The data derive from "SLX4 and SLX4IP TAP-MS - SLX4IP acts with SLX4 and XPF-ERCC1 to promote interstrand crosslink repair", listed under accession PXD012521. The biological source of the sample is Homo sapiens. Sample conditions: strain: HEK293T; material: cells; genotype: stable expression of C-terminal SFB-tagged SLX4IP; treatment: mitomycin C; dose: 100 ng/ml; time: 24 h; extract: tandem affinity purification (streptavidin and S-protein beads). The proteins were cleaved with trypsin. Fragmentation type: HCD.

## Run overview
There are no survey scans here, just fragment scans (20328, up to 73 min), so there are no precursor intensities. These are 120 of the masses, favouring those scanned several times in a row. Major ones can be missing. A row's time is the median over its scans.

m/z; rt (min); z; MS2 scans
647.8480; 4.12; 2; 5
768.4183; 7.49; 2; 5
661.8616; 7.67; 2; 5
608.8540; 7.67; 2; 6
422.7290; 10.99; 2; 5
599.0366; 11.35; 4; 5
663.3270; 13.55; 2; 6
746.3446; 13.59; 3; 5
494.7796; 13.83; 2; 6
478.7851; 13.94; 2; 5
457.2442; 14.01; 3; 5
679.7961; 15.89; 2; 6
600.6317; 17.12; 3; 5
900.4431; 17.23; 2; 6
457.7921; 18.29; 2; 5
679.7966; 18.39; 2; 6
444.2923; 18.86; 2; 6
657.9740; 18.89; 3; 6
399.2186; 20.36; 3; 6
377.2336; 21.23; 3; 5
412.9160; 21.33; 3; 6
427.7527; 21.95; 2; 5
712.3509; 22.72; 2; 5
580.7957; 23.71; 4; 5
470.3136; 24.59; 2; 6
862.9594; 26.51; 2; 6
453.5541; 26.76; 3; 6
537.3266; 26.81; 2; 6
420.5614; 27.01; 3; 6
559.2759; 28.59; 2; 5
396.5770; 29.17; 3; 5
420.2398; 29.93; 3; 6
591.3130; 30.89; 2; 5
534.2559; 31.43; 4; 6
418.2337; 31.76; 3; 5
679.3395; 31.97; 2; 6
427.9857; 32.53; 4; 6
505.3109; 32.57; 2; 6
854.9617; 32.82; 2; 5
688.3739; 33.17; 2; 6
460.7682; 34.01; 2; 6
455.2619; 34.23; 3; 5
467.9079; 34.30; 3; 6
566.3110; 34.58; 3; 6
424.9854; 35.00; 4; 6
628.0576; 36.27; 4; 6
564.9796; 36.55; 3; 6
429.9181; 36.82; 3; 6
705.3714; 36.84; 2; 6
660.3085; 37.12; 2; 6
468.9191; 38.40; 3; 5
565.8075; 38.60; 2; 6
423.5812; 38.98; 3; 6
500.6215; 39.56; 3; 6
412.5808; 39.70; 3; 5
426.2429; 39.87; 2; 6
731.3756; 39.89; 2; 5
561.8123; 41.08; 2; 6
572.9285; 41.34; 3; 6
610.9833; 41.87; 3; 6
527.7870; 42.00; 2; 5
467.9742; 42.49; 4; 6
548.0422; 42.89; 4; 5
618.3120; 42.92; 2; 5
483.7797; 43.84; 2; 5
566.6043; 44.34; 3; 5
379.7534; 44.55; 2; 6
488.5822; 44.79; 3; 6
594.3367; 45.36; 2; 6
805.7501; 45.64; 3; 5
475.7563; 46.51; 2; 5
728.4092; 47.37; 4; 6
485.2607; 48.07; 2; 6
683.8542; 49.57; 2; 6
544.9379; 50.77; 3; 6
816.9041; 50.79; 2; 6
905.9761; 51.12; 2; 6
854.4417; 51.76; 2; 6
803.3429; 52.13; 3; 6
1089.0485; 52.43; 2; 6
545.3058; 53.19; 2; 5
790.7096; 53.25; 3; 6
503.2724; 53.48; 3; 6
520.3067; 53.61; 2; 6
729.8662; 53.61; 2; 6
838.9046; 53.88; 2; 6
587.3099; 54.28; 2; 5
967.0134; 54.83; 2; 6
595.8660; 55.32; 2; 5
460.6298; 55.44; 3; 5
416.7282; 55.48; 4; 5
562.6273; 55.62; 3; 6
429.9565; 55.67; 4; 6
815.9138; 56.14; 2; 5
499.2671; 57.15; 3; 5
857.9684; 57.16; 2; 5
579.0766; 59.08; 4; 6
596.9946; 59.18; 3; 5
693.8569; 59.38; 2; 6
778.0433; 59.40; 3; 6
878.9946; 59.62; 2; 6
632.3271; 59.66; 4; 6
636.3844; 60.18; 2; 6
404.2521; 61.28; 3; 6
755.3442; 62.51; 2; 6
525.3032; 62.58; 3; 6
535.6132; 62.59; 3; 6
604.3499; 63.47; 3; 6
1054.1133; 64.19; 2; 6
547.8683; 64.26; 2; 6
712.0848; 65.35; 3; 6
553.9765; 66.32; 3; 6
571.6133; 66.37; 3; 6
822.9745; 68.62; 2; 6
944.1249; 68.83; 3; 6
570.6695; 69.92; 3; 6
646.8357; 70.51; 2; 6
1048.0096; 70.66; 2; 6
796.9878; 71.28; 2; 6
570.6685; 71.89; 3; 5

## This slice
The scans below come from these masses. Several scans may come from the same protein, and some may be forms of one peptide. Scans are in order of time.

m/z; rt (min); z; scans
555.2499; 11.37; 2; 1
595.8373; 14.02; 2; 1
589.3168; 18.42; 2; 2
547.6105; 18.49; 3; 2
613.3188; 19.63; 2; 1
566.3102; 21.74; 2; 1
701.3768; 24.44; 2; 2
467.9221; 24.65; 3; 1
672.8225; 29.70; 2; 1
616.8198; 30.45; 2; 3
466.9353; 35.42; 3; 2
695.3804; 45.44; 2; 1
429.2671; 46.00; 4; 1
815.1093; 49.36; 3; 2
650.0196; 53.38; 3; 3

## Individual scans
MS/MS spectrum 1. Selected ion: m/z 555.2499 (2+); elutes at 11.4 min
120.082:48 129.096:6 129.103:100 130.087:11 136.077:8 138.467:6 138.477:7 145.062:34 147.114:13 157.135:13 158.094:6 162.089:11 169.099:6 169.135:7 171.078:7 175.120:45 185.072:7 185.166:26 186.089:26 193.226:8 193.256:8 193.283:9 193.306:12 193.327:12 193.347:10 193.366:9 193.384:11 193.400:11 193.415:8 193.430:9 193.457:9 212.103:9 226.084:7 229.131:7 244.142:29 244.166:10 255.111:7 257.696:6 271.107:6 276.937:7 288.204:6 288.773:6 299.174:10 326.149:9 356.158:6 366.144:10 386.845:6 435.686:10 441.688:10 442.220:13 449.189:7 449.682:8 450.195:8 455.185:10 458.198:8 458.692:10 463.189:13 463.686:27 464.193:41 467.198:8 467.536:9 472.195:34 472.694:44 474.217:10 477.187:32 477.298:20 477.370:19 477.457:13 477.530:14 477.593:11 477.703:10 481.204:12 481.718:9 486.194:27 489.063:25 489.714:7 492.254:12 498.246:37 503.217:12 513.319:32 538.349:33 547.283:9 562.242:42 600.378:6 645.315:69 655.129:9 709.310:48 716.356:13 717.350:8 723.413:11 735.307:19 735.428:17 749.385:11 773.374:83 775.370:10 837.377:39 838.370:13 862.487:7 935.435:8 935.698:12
Peak assignments: none
Peptide candidates: no peptide assigned

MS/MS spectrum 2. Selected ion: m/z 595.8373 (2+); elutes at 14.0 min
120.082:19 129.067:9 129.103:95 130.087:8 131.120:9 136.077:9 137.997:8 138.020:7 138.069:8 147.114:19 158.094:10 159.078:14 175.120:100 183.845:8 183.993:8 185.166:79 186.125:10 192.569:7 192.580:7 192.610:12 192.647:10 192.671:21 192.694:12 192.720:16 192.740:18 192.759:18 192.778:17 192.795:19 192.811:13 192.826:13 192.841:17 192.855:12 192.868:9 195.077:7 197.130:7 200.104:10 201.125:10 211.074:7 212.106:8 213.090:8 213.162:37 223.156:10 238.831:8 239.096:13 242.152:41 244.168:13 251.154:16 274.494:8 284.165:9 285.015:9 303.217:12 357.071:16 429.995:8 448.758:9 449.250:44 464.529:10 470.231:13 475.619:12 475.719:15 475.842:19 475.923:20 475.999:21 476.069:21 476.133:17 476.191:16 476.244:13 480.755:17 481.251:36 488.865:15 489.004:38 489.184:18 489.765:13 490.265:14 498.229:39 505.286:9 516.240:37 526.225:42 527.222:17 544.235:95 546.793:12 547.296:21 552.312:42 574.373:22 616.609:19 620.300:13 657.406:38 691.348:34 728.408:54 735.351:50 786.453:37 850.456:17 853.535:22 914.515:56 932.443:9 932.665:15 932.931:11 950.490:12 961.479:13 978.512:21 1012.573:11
Peak assignments:
mz,ion
158.094,y1-NH3
175.120,y1
185.166,a2
213.162,b2
303.217,y2
480.755,y8-H2O^2
481.251,y8-NH3^2
574.373,y5
657.406,y6-CH4SO
786.453,y7-CH4SO
850.456,y7
914.515,y8-CH4SO
961.479,y8-NH3
978.512,y8
Peptide candidates:
  VLQEM[+15.9949]ASLKR (confident)

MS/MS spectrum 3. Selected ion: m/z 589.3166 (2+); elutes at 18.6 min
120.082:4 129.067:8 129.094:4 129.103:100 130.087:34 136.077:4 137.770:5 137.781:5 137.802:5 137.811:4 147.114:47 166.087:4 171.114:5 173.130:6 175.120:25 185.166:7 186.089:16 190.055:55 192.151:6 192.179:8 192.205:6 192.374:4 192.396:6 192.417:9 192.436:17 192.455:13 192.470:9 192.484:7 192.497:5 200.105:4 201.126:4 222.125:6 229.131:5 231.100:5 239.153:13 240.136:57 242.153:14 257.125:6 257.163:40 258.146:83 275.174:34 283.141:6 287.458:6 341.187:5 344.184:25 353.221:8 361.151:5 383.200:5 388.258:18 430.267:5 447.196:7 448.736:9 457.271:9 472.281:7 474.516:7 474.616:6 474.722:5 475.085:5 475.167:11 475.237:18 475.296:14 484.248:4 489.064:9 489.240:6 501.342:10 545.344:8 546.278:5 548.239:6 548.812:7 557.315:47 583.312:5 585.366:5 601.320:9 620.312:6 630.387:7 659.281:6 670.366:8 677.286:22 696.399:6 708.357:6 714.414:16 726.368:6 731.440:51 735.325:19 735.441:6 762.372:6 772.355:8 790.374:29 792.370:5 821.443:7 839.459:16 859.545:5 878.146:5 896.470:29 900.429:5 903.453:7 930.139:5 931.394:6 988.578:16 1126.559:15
Peak assignments:
mz,ion
129.103,y1-H2O
130.087,y1-NH3
147.114,y1
190.055,b1
257.163,y2-H2O
258.146,y2-NH3
275.174,y2
344.184,int. TEL
388.258,y3
430.267,y7^2
447.196,b3
457.271,int. TELI
472.281,int. KTEL
501.342,y4
548.239,b4
557.315,precursor-CH4SO^2
630.387,y5
659.281,b5-H2O
677.286,b5
714.414,y6-NH3
726.368,b6-CH4SO
731.440,y6
762.372,a6
772.355,b6-H2O
790.374,b6
839.459,b7-CH4SO
859.545,y7
903.453,b7
988.578,y8
Peptide candidates:
  [+42.0106]-M[+15.9949]EKTELIQK (confident)

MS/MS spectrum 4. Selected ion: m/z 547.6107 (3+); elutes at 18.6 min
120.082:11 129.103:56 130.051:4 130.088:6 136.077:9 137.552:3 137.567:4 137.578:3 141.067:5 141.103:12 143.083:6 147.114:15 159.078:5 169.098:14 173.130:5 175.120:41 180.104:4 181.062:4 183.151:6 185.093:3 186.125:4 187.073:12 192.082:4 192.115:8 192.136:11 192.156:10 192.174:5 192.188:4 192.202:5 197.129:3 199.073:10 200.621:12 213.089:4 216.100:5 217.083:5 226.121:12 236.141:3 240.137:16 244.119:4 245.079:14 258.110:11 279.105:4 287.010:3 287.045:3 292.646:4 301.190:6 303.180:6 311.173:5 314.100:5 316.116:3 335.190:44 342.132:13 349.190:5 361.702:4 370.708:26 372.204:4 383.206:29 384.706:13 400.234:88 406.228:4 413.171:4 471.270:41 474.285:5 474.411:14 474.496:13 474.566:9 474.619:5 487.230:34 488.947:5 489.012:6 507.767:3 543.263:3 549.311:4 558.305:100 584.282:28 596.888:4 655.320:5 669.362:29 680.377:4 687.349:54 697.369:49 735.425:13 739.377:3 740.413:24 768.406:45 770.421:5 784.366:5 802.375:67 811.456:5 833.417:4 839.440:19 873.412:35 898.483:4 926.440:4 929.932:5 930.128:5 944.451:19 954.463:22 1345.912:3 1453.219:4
Peak assignments:
mz,ion
141.067,int. SA-H2O
141.103,int. AP-CO
143.083,int. AA
159.078,int. SA
169.098,int. AP
175.120,y1
185.093,int. DP-CO
187.073,int. AD
199.073,b2-NH3
200.621,y3^2
213.089,int. DP
216.100,b2
217.083,int. ES
226.121,int. PQ
236.141,y4^2
244.119,b4^2
245.079,int. DE
258.110,int. AAD
292.646,b5^2
303.180,y2
316.116,int. ADE
349.190,b6^2
372.204,b3
383.206,y3-NH3
384.706,b7^2
400.234,y3
471.270,y4
487.230,b4
558.305,y5
584.282,b5
687.349,y6
697.369,b6
740.413,a7
768.406,b7
784.366,y7-H2O
802.375,y7
839.440,b8
873.412,y8
926.440,y9-H2O
944.451,y9
954.463,b9
Peptide candidates:
  SQRDPLAADESAPQR (confident)

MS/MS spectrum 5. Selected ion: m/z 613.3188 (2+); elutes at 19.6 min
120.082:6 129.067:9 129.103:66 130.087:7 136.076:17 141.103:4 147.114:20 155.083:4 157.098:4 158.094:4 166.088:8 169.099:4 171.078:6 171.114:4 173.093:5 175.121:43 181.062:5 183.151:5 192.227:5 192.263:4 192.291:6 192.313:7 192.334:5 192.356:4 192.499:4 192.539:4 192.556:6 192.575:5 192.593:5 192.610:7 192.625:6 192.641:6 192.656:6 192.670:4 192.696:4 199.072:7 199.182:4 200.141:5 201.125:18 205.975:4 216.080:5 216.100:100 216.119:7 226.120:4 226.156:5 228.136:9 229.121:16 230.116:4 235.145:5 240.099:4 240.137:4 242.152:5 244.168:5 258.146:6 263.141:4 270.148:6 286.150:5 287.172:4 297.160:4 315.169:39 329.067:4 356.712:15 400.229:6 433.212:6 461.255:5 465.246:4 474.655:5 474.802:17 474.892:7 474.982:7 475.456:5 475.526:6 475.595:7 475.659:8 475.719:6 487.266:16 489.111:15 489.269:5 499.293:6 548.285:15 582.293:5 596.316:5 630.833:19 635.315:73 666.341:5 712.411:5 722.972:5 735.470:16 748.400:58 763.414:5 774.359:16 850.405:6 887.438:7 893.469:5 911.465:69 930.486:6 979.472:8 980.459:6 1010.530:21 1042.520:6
Peak assignments:
mz,ion
129.067,int. AG
136.076,immonium Y
158.094,y1-NH3
175.121,y1
199.072,b2-NH3
201.125,int. IS
216.100,b2
235.145,int. VY-CO
263.141,int. VY
286.150,y3-NH3
287.172,a3
297.160,b3-H2O
315.169,b3
461.255,y5
548.285,y6
635.315,y7
748.400,y8
911.465,y9
1010.530,y10
Peptide candidates:
  TNVYISSSAGAR (confident)

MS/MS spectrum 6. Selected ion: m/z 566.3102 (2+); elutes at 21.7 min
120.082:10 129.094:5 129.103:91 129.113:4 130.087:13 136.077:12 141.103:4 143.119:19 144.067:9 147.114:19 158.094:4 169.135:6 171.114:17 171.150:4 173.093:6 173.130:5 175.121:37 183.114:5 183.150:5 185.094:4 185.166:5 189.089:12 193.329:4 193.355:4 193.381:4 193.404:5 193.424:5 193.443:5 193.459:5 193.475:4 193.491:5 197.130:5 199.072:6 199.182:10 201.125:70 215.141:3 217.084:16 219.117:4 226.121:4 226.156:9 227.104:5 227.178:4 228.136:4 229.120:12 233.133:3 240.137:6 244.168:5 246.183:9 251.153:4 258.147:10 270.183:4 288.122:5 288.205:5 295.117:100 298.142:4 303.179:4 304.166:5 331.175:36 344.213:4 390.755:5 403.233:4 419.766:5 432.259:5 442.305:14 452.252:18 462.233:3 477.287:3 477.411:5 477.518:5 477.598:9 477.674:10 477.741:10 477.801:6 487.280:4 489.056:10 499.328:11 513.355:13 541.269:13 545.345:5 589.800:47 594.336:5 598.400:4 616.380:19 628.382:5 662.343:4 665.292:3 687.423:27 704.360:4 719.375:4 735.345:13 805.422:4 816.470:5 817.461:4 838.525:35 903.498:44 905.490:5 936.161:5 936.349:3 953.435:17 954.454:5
Peak assignments:
mz,ion
129.113,immonium R
158.094,y1-NH3
175.121,y1
201.125,a2
229.120,b2
288.122,int. SEA
298.142,b3-H2O
304.166,y2
344.213,y6^2
432.259,y3
452.252,y8^2
545.345,y4
616.380,y5
687.423,y6
816.470,y7
903.498,y8
Peptide candidates:
  DISEAALKER (confident)

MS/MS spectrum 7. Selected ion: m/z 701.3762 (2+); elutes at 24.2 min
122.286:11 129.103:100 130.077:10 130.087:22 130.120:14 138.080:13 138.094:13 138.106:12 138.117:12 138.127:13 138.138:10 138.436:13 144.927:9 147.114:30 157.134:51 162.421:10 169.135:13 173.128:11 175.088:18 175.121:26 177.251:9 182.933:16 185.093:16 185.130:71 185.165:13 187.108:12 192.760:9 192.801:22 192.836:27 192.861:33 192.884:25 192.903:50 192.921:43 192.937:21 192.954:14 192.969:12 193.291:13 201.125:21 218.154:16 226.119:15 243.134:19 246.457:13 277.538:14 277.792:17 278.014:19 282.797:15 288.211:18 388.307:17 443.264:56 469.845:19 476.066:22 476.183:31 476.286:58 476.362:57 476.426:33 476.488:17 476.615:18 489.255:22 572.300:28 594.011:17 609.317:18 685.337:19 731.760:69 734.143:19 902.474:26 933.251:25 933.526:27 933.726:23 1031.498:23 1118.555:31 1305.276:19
Peak assignments:
mz,ion
129.103,y1-H2O
130.087,y1-NH3
147.114,y1
157.134,a2
185.130,b2
201.125,y2-NH3
218.154,y2
443.264,y4
572.300,y5
609.317,y10^2
902.474,y7
1118.555,y9
Peptide candidates:
  ALVSEW[+15.9949]KEPQAK (possible)

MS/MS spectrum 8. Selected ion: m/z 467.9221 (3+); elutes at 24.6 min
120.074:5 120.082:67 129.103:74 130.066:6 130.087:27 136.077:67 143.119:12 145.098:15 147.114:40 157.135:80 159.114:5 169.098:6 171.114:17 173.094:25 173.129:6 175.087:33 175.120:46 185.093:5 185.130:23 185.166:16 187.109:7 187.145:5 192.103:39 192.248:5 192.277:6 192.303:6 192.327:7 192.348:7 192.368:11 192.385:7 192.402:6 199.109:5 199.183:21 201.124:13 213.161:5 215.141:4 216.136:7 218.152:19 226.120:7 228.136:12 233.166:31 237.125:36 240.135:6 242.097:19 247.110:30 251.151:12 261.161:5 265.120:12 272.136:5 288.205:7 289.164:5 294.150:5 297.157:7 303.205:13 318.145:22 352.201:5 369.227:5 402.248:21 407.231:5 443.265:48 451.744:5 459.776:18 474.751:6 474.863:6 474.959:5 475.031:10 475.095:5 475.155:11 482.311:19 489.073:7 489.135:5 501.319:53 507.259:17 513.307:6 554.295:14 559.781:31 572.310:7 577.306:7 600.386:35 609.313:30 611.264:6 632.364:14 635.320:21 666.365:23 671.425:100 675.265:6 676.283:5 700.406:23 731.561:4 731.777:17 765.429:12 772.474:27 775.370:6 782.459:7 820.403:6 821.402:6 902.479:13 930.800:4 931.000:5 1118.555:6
Peak assignments:
mz,ion
129.103,y1-H2O
130.087,y1-NH3
147.114,y1
157.135,a2
185.130,b2
201.124,y2-NH3
218.152,y2
297.157,int. PQA
443.265,y4
451.744,y7^2
507.259,y8-H2O^2
554.295,y5-H2O
559.781,y9^2
572.310,y5
609.313,y10^2
700.406,y6
902.479,y7
1118.555,y9
Peptide candidates:
  ALVSEW[+15.9949]KEPQAK (probable)

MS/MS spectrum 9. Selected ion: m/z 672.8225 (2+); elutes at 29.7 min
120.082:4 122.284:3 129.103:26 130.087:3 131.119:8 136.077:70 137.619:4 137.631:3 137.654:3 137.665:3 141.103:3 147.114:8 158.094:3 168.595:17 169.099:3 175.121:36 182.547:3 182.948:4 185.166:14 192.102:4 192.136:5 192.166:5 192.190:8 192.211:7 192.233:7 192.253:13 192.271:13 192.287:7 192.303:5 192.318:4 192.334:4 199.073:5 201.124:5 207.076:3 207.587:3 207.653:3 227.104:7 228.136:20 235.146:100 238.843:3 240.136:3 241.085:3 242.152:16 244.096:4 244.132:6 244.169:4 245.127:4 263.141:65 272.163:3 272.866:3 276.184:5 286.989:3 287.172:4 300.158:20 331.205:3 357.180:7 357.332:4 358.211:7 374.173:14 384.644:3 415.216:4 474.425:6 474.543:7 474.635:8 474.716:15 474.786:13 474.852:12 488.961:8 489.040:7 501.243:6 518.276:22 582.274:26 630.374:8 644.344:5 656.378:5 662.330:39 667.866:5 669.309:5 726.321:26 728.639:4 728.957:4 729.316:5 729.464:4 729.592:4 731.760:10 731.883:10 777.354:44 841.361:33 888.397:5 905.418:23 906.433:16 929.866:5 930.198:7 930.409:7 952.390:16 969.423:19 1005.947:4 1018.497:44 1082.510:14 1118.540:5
Peak assignments:
mz,ion
136.077,immonium Y
158.094,y1-NH3
175.121,y1
235.146,a2
245.127,b2-H2O
263.141,b2
357.180,int. LQD
358.211,b3-H2O
518.276,y4-CH4SO
582.274,y4
662.330,y6-CH4SO
669.309,y5
726.321,y6
841.361,y7
905.418,y8-CH4SO
952.390,y8-NH3
969.423,y8
1082.510,y9
Peptide candidates:
  YVLQDGSPYM[+15.9949]R (confident)

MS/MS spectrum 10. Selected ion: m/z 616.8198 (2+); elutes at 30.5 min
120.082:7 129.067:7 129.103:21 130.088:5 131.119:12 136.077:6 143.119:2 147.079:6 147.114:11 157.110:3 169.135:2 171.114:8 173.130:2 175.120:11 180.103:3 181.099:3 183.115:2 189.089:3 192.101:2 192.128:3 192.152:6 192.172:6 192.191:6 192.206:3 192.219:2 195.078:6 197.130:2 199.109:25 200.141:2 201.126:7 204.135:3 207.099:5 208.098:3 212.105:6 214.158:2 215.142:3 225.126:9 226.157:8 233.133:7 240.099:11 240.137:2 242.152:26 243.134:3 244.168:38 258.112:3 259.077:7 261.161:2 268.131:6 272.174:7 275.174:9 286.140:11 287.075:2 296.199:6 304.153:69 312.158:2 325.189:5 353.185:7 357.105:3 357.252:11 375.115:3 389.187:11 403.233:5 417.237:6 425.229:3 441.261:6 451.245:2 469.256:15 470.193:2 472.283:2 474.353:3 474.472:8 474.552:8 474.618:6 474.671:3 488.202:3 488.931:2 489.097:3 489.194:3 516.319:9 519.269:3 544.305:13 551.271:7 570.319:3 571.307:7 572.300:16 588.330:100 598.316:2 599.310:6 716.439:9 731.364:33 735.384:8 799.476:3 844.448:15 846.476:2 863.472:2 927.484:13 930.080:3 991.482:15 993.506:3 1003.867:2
Peak assignments:
mz,ion
129.103,y1-H2O
130.088,y1-NH3
147.114,y1
214.158,a2
225.126,b2-NH3
226.157,y2-H2O
242.152,b2
244.168,y2
286.140,int. IN[+0.9840]G
325.189,b3-CH4SO
357.252,y3
375.115,int. N[+0.9840]GSD
389.187,b3
472.283,y4
551.271,y10-H2O^2
599.310,y6-NH3
731.364,y7
844.448,y8
927.484,y9-CH4SO
991.482,y9
Peptide candidates:
  IQM[+15.9949]IN[+0.9840]GSDLPK (probable)

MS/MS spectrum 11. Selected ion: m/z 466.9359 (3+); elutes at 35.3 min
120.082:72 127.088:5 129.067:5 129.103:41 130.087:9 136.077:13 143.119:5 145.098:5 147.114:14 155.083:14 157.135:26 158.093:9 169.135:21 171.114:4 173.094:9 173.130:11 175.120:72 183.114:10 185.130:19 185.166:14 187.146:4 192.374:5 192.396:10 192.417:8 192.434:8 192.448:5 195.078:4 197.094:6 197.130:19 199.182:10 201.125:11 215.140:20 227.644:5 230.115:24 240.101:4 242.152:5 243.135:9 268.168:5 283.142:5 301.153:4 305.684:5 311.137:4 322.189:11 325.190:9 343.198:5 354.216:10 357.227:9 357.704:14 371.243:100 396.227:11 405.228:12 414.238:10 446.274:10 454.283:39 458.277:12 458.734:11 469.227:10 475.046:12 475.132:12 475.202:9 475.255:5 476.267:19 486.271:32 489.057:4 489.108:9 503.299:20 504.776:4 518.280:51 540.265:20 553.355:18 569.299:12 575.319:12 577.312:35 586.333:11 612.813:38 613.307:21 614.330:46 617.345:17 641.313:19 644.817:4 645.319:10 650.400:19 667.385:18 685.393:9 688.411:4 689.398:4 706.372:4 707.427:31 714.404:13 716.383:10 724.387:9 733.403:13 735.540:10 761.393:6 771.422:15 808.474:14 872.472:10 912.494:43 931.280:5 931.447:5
Peak assignments:
mz,ion
157.135,a2
158.093,y1-NH3
175.120,y1
185.130,b2
268.168,b3-H2O
283.142,int. ATQ-H2O
301.153,int. ATQ
325.190,int. TQL-H2O
343.198,int. TQL
354.216,y3-NH3
357.704,y6^2
371.243,y3
396.227,b4-H2O
414.238,b4
454.283,y4-CH4SO
518.280,y4
617.345,y5
650.400,y6-CH4SO
667.385,b7-H2O
685.393,b7
707.427,y7-CH4SO
714.404,y6
771.422,y7
808.474,y8-CH4SO
872.472,y8
Peptide candidates:
  LATQLTGPVM[+15.9949]PVR (confident)
Further peaks fit a co-eluting peptide: RISEQFTAM[+15.9949]FR (3+, m/z 467.91): y2 322.189, b3 357.227, y3 469.227, b4 486.271, y4 540.265, b5 614.330, y5 641.313

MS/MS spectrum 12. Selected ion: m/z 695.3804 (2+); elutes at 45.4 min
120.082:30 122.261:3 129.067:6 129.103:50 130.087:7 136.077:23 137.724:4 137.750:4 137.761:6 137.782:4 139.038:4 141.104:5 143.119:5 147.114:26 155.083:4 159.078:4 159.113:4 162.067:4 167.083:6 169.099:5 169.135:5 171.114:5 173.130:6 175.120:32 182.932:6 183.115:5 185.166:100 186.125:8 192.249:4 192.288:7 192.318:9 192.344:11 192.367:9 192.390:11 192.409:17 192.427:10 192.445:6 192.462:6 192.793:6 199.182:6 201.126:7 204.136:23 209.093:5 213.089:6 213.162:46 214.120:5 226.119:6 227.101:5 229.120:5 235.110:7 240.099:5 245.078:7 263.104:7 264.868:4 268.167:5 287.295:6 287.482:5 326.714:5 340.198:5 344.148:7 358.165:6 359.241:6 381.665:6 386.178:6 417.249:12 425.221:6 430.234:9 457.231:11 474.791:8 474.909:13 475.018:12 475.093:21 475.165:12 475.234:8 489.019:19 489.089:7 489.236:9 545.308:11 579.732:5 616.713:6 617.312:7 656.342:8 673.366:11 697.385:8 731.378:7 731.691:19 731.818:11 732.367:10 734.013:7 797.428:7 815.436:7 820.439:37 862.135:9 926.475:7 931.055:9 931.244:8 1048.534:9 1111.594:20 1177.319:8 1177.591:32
Peak assignments:
mz,ion
120.082,immonium F
129.103,y1-H2O
130.087,y1-NH3
147.114,y1
185.166,a2
186.125,y2-H2O
204.136,y2
213.162,b2
344.148,int. VED
358.165,int. EDI
417.249,y4
457.231,b4
545.308,y5
656.342,y6-NH3
673.366,y6
820.439,y7
1177.591,y10
Peptide candidates:
  LVEDIFQQNVGK (confident)

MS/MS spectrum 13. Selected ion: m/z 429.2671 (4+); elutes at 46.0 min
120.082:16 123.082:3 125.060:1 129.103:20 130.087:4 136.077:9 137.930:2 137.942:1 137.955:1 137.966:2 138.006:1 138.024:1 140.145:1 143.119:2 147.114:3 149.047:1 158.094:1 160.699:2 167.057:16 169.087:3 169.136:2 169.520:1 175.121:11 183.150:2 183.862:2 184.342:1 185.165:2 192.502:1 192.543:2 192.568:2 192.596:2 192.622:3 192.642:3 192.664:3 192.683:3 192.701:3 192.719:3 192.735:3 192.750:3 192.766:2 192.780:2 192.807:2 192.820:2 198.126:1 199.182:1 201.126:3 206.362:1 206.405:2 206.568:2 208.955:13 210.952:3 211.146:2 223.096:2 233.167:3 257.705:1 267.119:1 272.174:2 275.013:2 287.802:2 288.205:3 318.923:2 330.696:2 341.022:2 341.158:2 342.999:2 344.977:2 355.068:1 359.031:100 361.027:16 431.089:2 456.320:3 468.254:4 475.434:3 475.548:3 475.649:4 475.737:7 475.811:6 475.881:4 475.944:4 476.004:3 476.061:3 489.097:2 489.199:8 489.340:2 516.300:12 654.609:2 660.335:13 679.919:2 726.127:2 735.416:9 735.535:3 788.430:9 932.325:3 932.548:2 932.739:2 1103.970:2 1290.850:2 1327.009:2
Peak assignments:
mz,ion
120.082,immonium F
158.094,y1-NH3
169.136,b3-H2O^2
175.121,y1
288.205,y2
456.320,b4
468.254,y7^2
660.335,y5
788.430,y6
Peptide candidates:
  KILTPIIFKEENLR (probable)

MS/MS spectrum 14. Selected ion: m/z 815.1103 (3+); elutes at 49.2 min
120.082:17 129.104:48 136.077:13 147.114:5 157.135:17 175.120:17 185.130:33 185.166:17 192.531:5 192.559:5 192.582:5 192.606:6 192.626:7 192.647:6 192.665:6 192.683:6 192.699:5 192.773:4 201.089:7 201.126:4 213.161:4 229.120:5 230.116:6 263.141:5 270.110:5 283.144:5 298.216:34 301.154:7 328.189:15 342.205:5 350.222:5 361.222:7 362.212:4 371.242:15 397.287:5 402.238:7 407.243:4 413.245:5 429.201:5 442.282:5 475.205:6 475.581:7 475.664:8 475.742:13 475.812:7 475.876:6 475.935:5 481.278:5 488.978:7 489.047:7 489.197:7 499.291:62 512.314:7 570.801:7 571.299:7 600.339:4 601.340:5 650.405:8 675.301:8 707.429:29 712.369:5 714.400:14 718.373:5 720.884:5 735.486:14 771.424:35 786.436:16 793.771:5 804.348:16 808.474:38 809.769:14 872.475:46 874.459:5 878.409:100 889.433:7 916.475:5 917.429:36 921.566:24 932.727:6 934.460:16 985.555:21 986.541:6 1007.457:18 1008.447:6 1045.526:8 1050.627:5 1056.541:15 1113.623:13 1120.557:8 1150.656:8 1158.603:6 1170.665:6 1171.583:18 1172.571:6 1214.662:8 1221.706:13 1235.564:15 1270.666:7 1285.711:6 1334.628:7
Against scan 11, the neutral mass is about 1044.52 Da heavier. The peaks in common include that scan's y1, y3, y6, y7 and y8.
Peak assignments:
mz,ion
175.120,y1
283.144,b3-H2O
301.154,b3
371.242,y3
570.801,b11-H2O^2
571.299,b11-NH3^2
650.405,y6-CH4SO
675.301,b7
707.429,y7-CH4SO
714.400,y6
720.884,b14-H2O^2
771.424,y7
786.436,b15^2
793.771,precursor-CH4SO^3
804.348,b8
808.474,y8-CH4SO
872.475,y8
889.433,a9
917.429,b9
985.555,y9
1045.526,b10
1113.623,y10
1158.603,b11
1214.662,y11
1221.706,y12-CH4SO
1285.711,y12
Peptide candidates:
  KGDSSAEELKLATQLTGPVM[+15.9949]PVR (confident)

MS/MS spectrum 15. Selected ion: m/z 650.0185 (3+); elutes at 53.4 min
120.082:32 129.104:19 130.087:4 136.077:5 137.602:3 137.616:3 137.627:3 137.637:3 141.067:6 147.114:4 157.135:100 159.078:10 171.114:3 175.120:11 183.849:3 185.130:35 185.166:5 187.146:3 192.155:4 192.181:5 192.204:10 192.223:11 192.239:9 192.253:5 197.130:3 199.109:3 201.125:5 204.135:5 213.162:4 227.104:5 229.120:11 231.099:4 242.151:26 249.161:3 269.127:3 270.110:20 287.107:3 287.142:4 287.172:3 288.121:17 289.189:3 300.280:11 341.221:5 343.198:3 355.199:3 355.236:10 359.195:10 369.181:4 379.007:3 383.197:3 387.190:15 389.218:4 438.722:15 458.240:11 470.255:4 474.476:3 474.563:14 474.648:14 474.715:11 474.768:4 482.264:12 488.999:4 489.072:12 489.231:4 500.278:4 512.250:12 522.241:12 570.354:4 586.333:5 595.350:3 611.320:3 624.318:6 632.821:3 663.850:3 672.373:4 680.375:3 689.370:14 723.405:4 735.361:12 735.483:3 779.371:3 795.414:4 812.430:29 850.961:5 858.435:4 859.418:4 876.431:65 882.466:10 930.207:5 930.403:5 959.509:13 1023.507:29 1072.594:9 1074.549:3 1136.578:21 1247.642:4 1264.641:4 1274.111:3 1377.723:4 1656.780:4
Peak assignments:
mz,ion
120.082,immonium F
129.104,y1-H2O
130.087,y1-NH3
141.067,int. GT-H2O
147.114,y1
157.135,a2
159.078,int. GT
171.114,int. LG
185.130,b2
185.166,int. VI-CO
199.109,int. PE-CO
201.125,int. EV-CO
204.135,y2
213.162,int. VI
227.104,int. PE
229.120,int. EV
231.099,int. TE
242.151,b3
270.110,int. GTE-H2O
287.172,y3-CH4SO
288.121,int. GTE
341.221,int. VIQ
343.198,b4
355.199,int. PEK
355.236,int. IQL
387.190,int. GTEV
389.218,int. QLF
438.722,y8^2
458.240,y5-CH4SO
512.250,y9^2
522.241,y5
586.333,y6-CH4SO
624.318,y11-NH3^2
632.821,y11^2
680.375,y12-H2O^2
689.370,y12^2
779.371,y7
795.414,b8-NH3
812.430,y8-CH4SO
858.435,y8-H2O
859.418,y8-NH3
876.431,y8
882.466,y16^2
1023.507,y9
1072.594,b10
1136.578,y10
1264.641,y11
1377.723,y12
Peptide candidates:
  ALGTEVIQLFPEKGNM[+15.9949]GK (confident)

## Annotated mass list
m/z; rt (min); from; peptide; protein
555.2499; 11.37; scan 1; unassigned; -
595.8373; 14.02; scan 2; VLQEM[+15.9949]ASLKR; DHX57
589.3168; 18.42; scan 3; [+42.0106]-M[+15.9949]EKTELIQK; YWHAQ
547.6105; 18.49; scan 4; SQRDPLAADESAPQR; LTV1
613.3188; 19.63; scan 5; TNVYISSSAGAR; SORL1
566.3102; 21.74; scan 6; DISEAALKER; PTCD3
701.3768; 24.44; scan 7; ALVSEW[+15.9949]KEPQAK (uncertain); DDB1, if the peptide is right
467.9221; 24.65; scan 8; ALVSEW[+15.9949]KEPQAK; DDB1
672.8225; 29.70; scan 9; YVLQDGSPYM[+15.9949]R; DHX57
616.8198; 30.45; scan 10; IQM[+15.9949]IN[+0.9840]GSDLPK; LTV1
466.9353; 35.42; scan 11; LATQLTGPVM[+15.9949]PVR; RPL13
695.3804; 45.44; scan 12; LVEDIFQQNVGK; PHF8
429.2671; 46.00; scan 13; KILTPIIFKEENLR; MRPS22
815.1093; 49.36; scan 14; KGDSSAEELKLATQLTGPVM[+15.9949]PVR; RPL13
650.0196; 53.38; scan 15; ALGTEVIQLFPEKGNM[+15.9949]GK; AIFM1

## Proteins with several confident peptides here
- Scans 2 and 9: 2 peptides of Putative ATP-dependent RNA helicase DHX57 (DHX57, Q6P158). These scans cover residues 741-751 and 1155-1164 of its 1386 residues.
- Scans 4 and 10: 2 peptides of Protein LTV1 homolog (LTV1, Q96GA3). These scans cover residues 24-38 and 402-412 of its 475 residues.
- Scans 11 and 14: 2 peptides of Large ribosomal subunit protein eL13 (RPL13, P26373). These scans cover residues 136-158 of its 211 residues.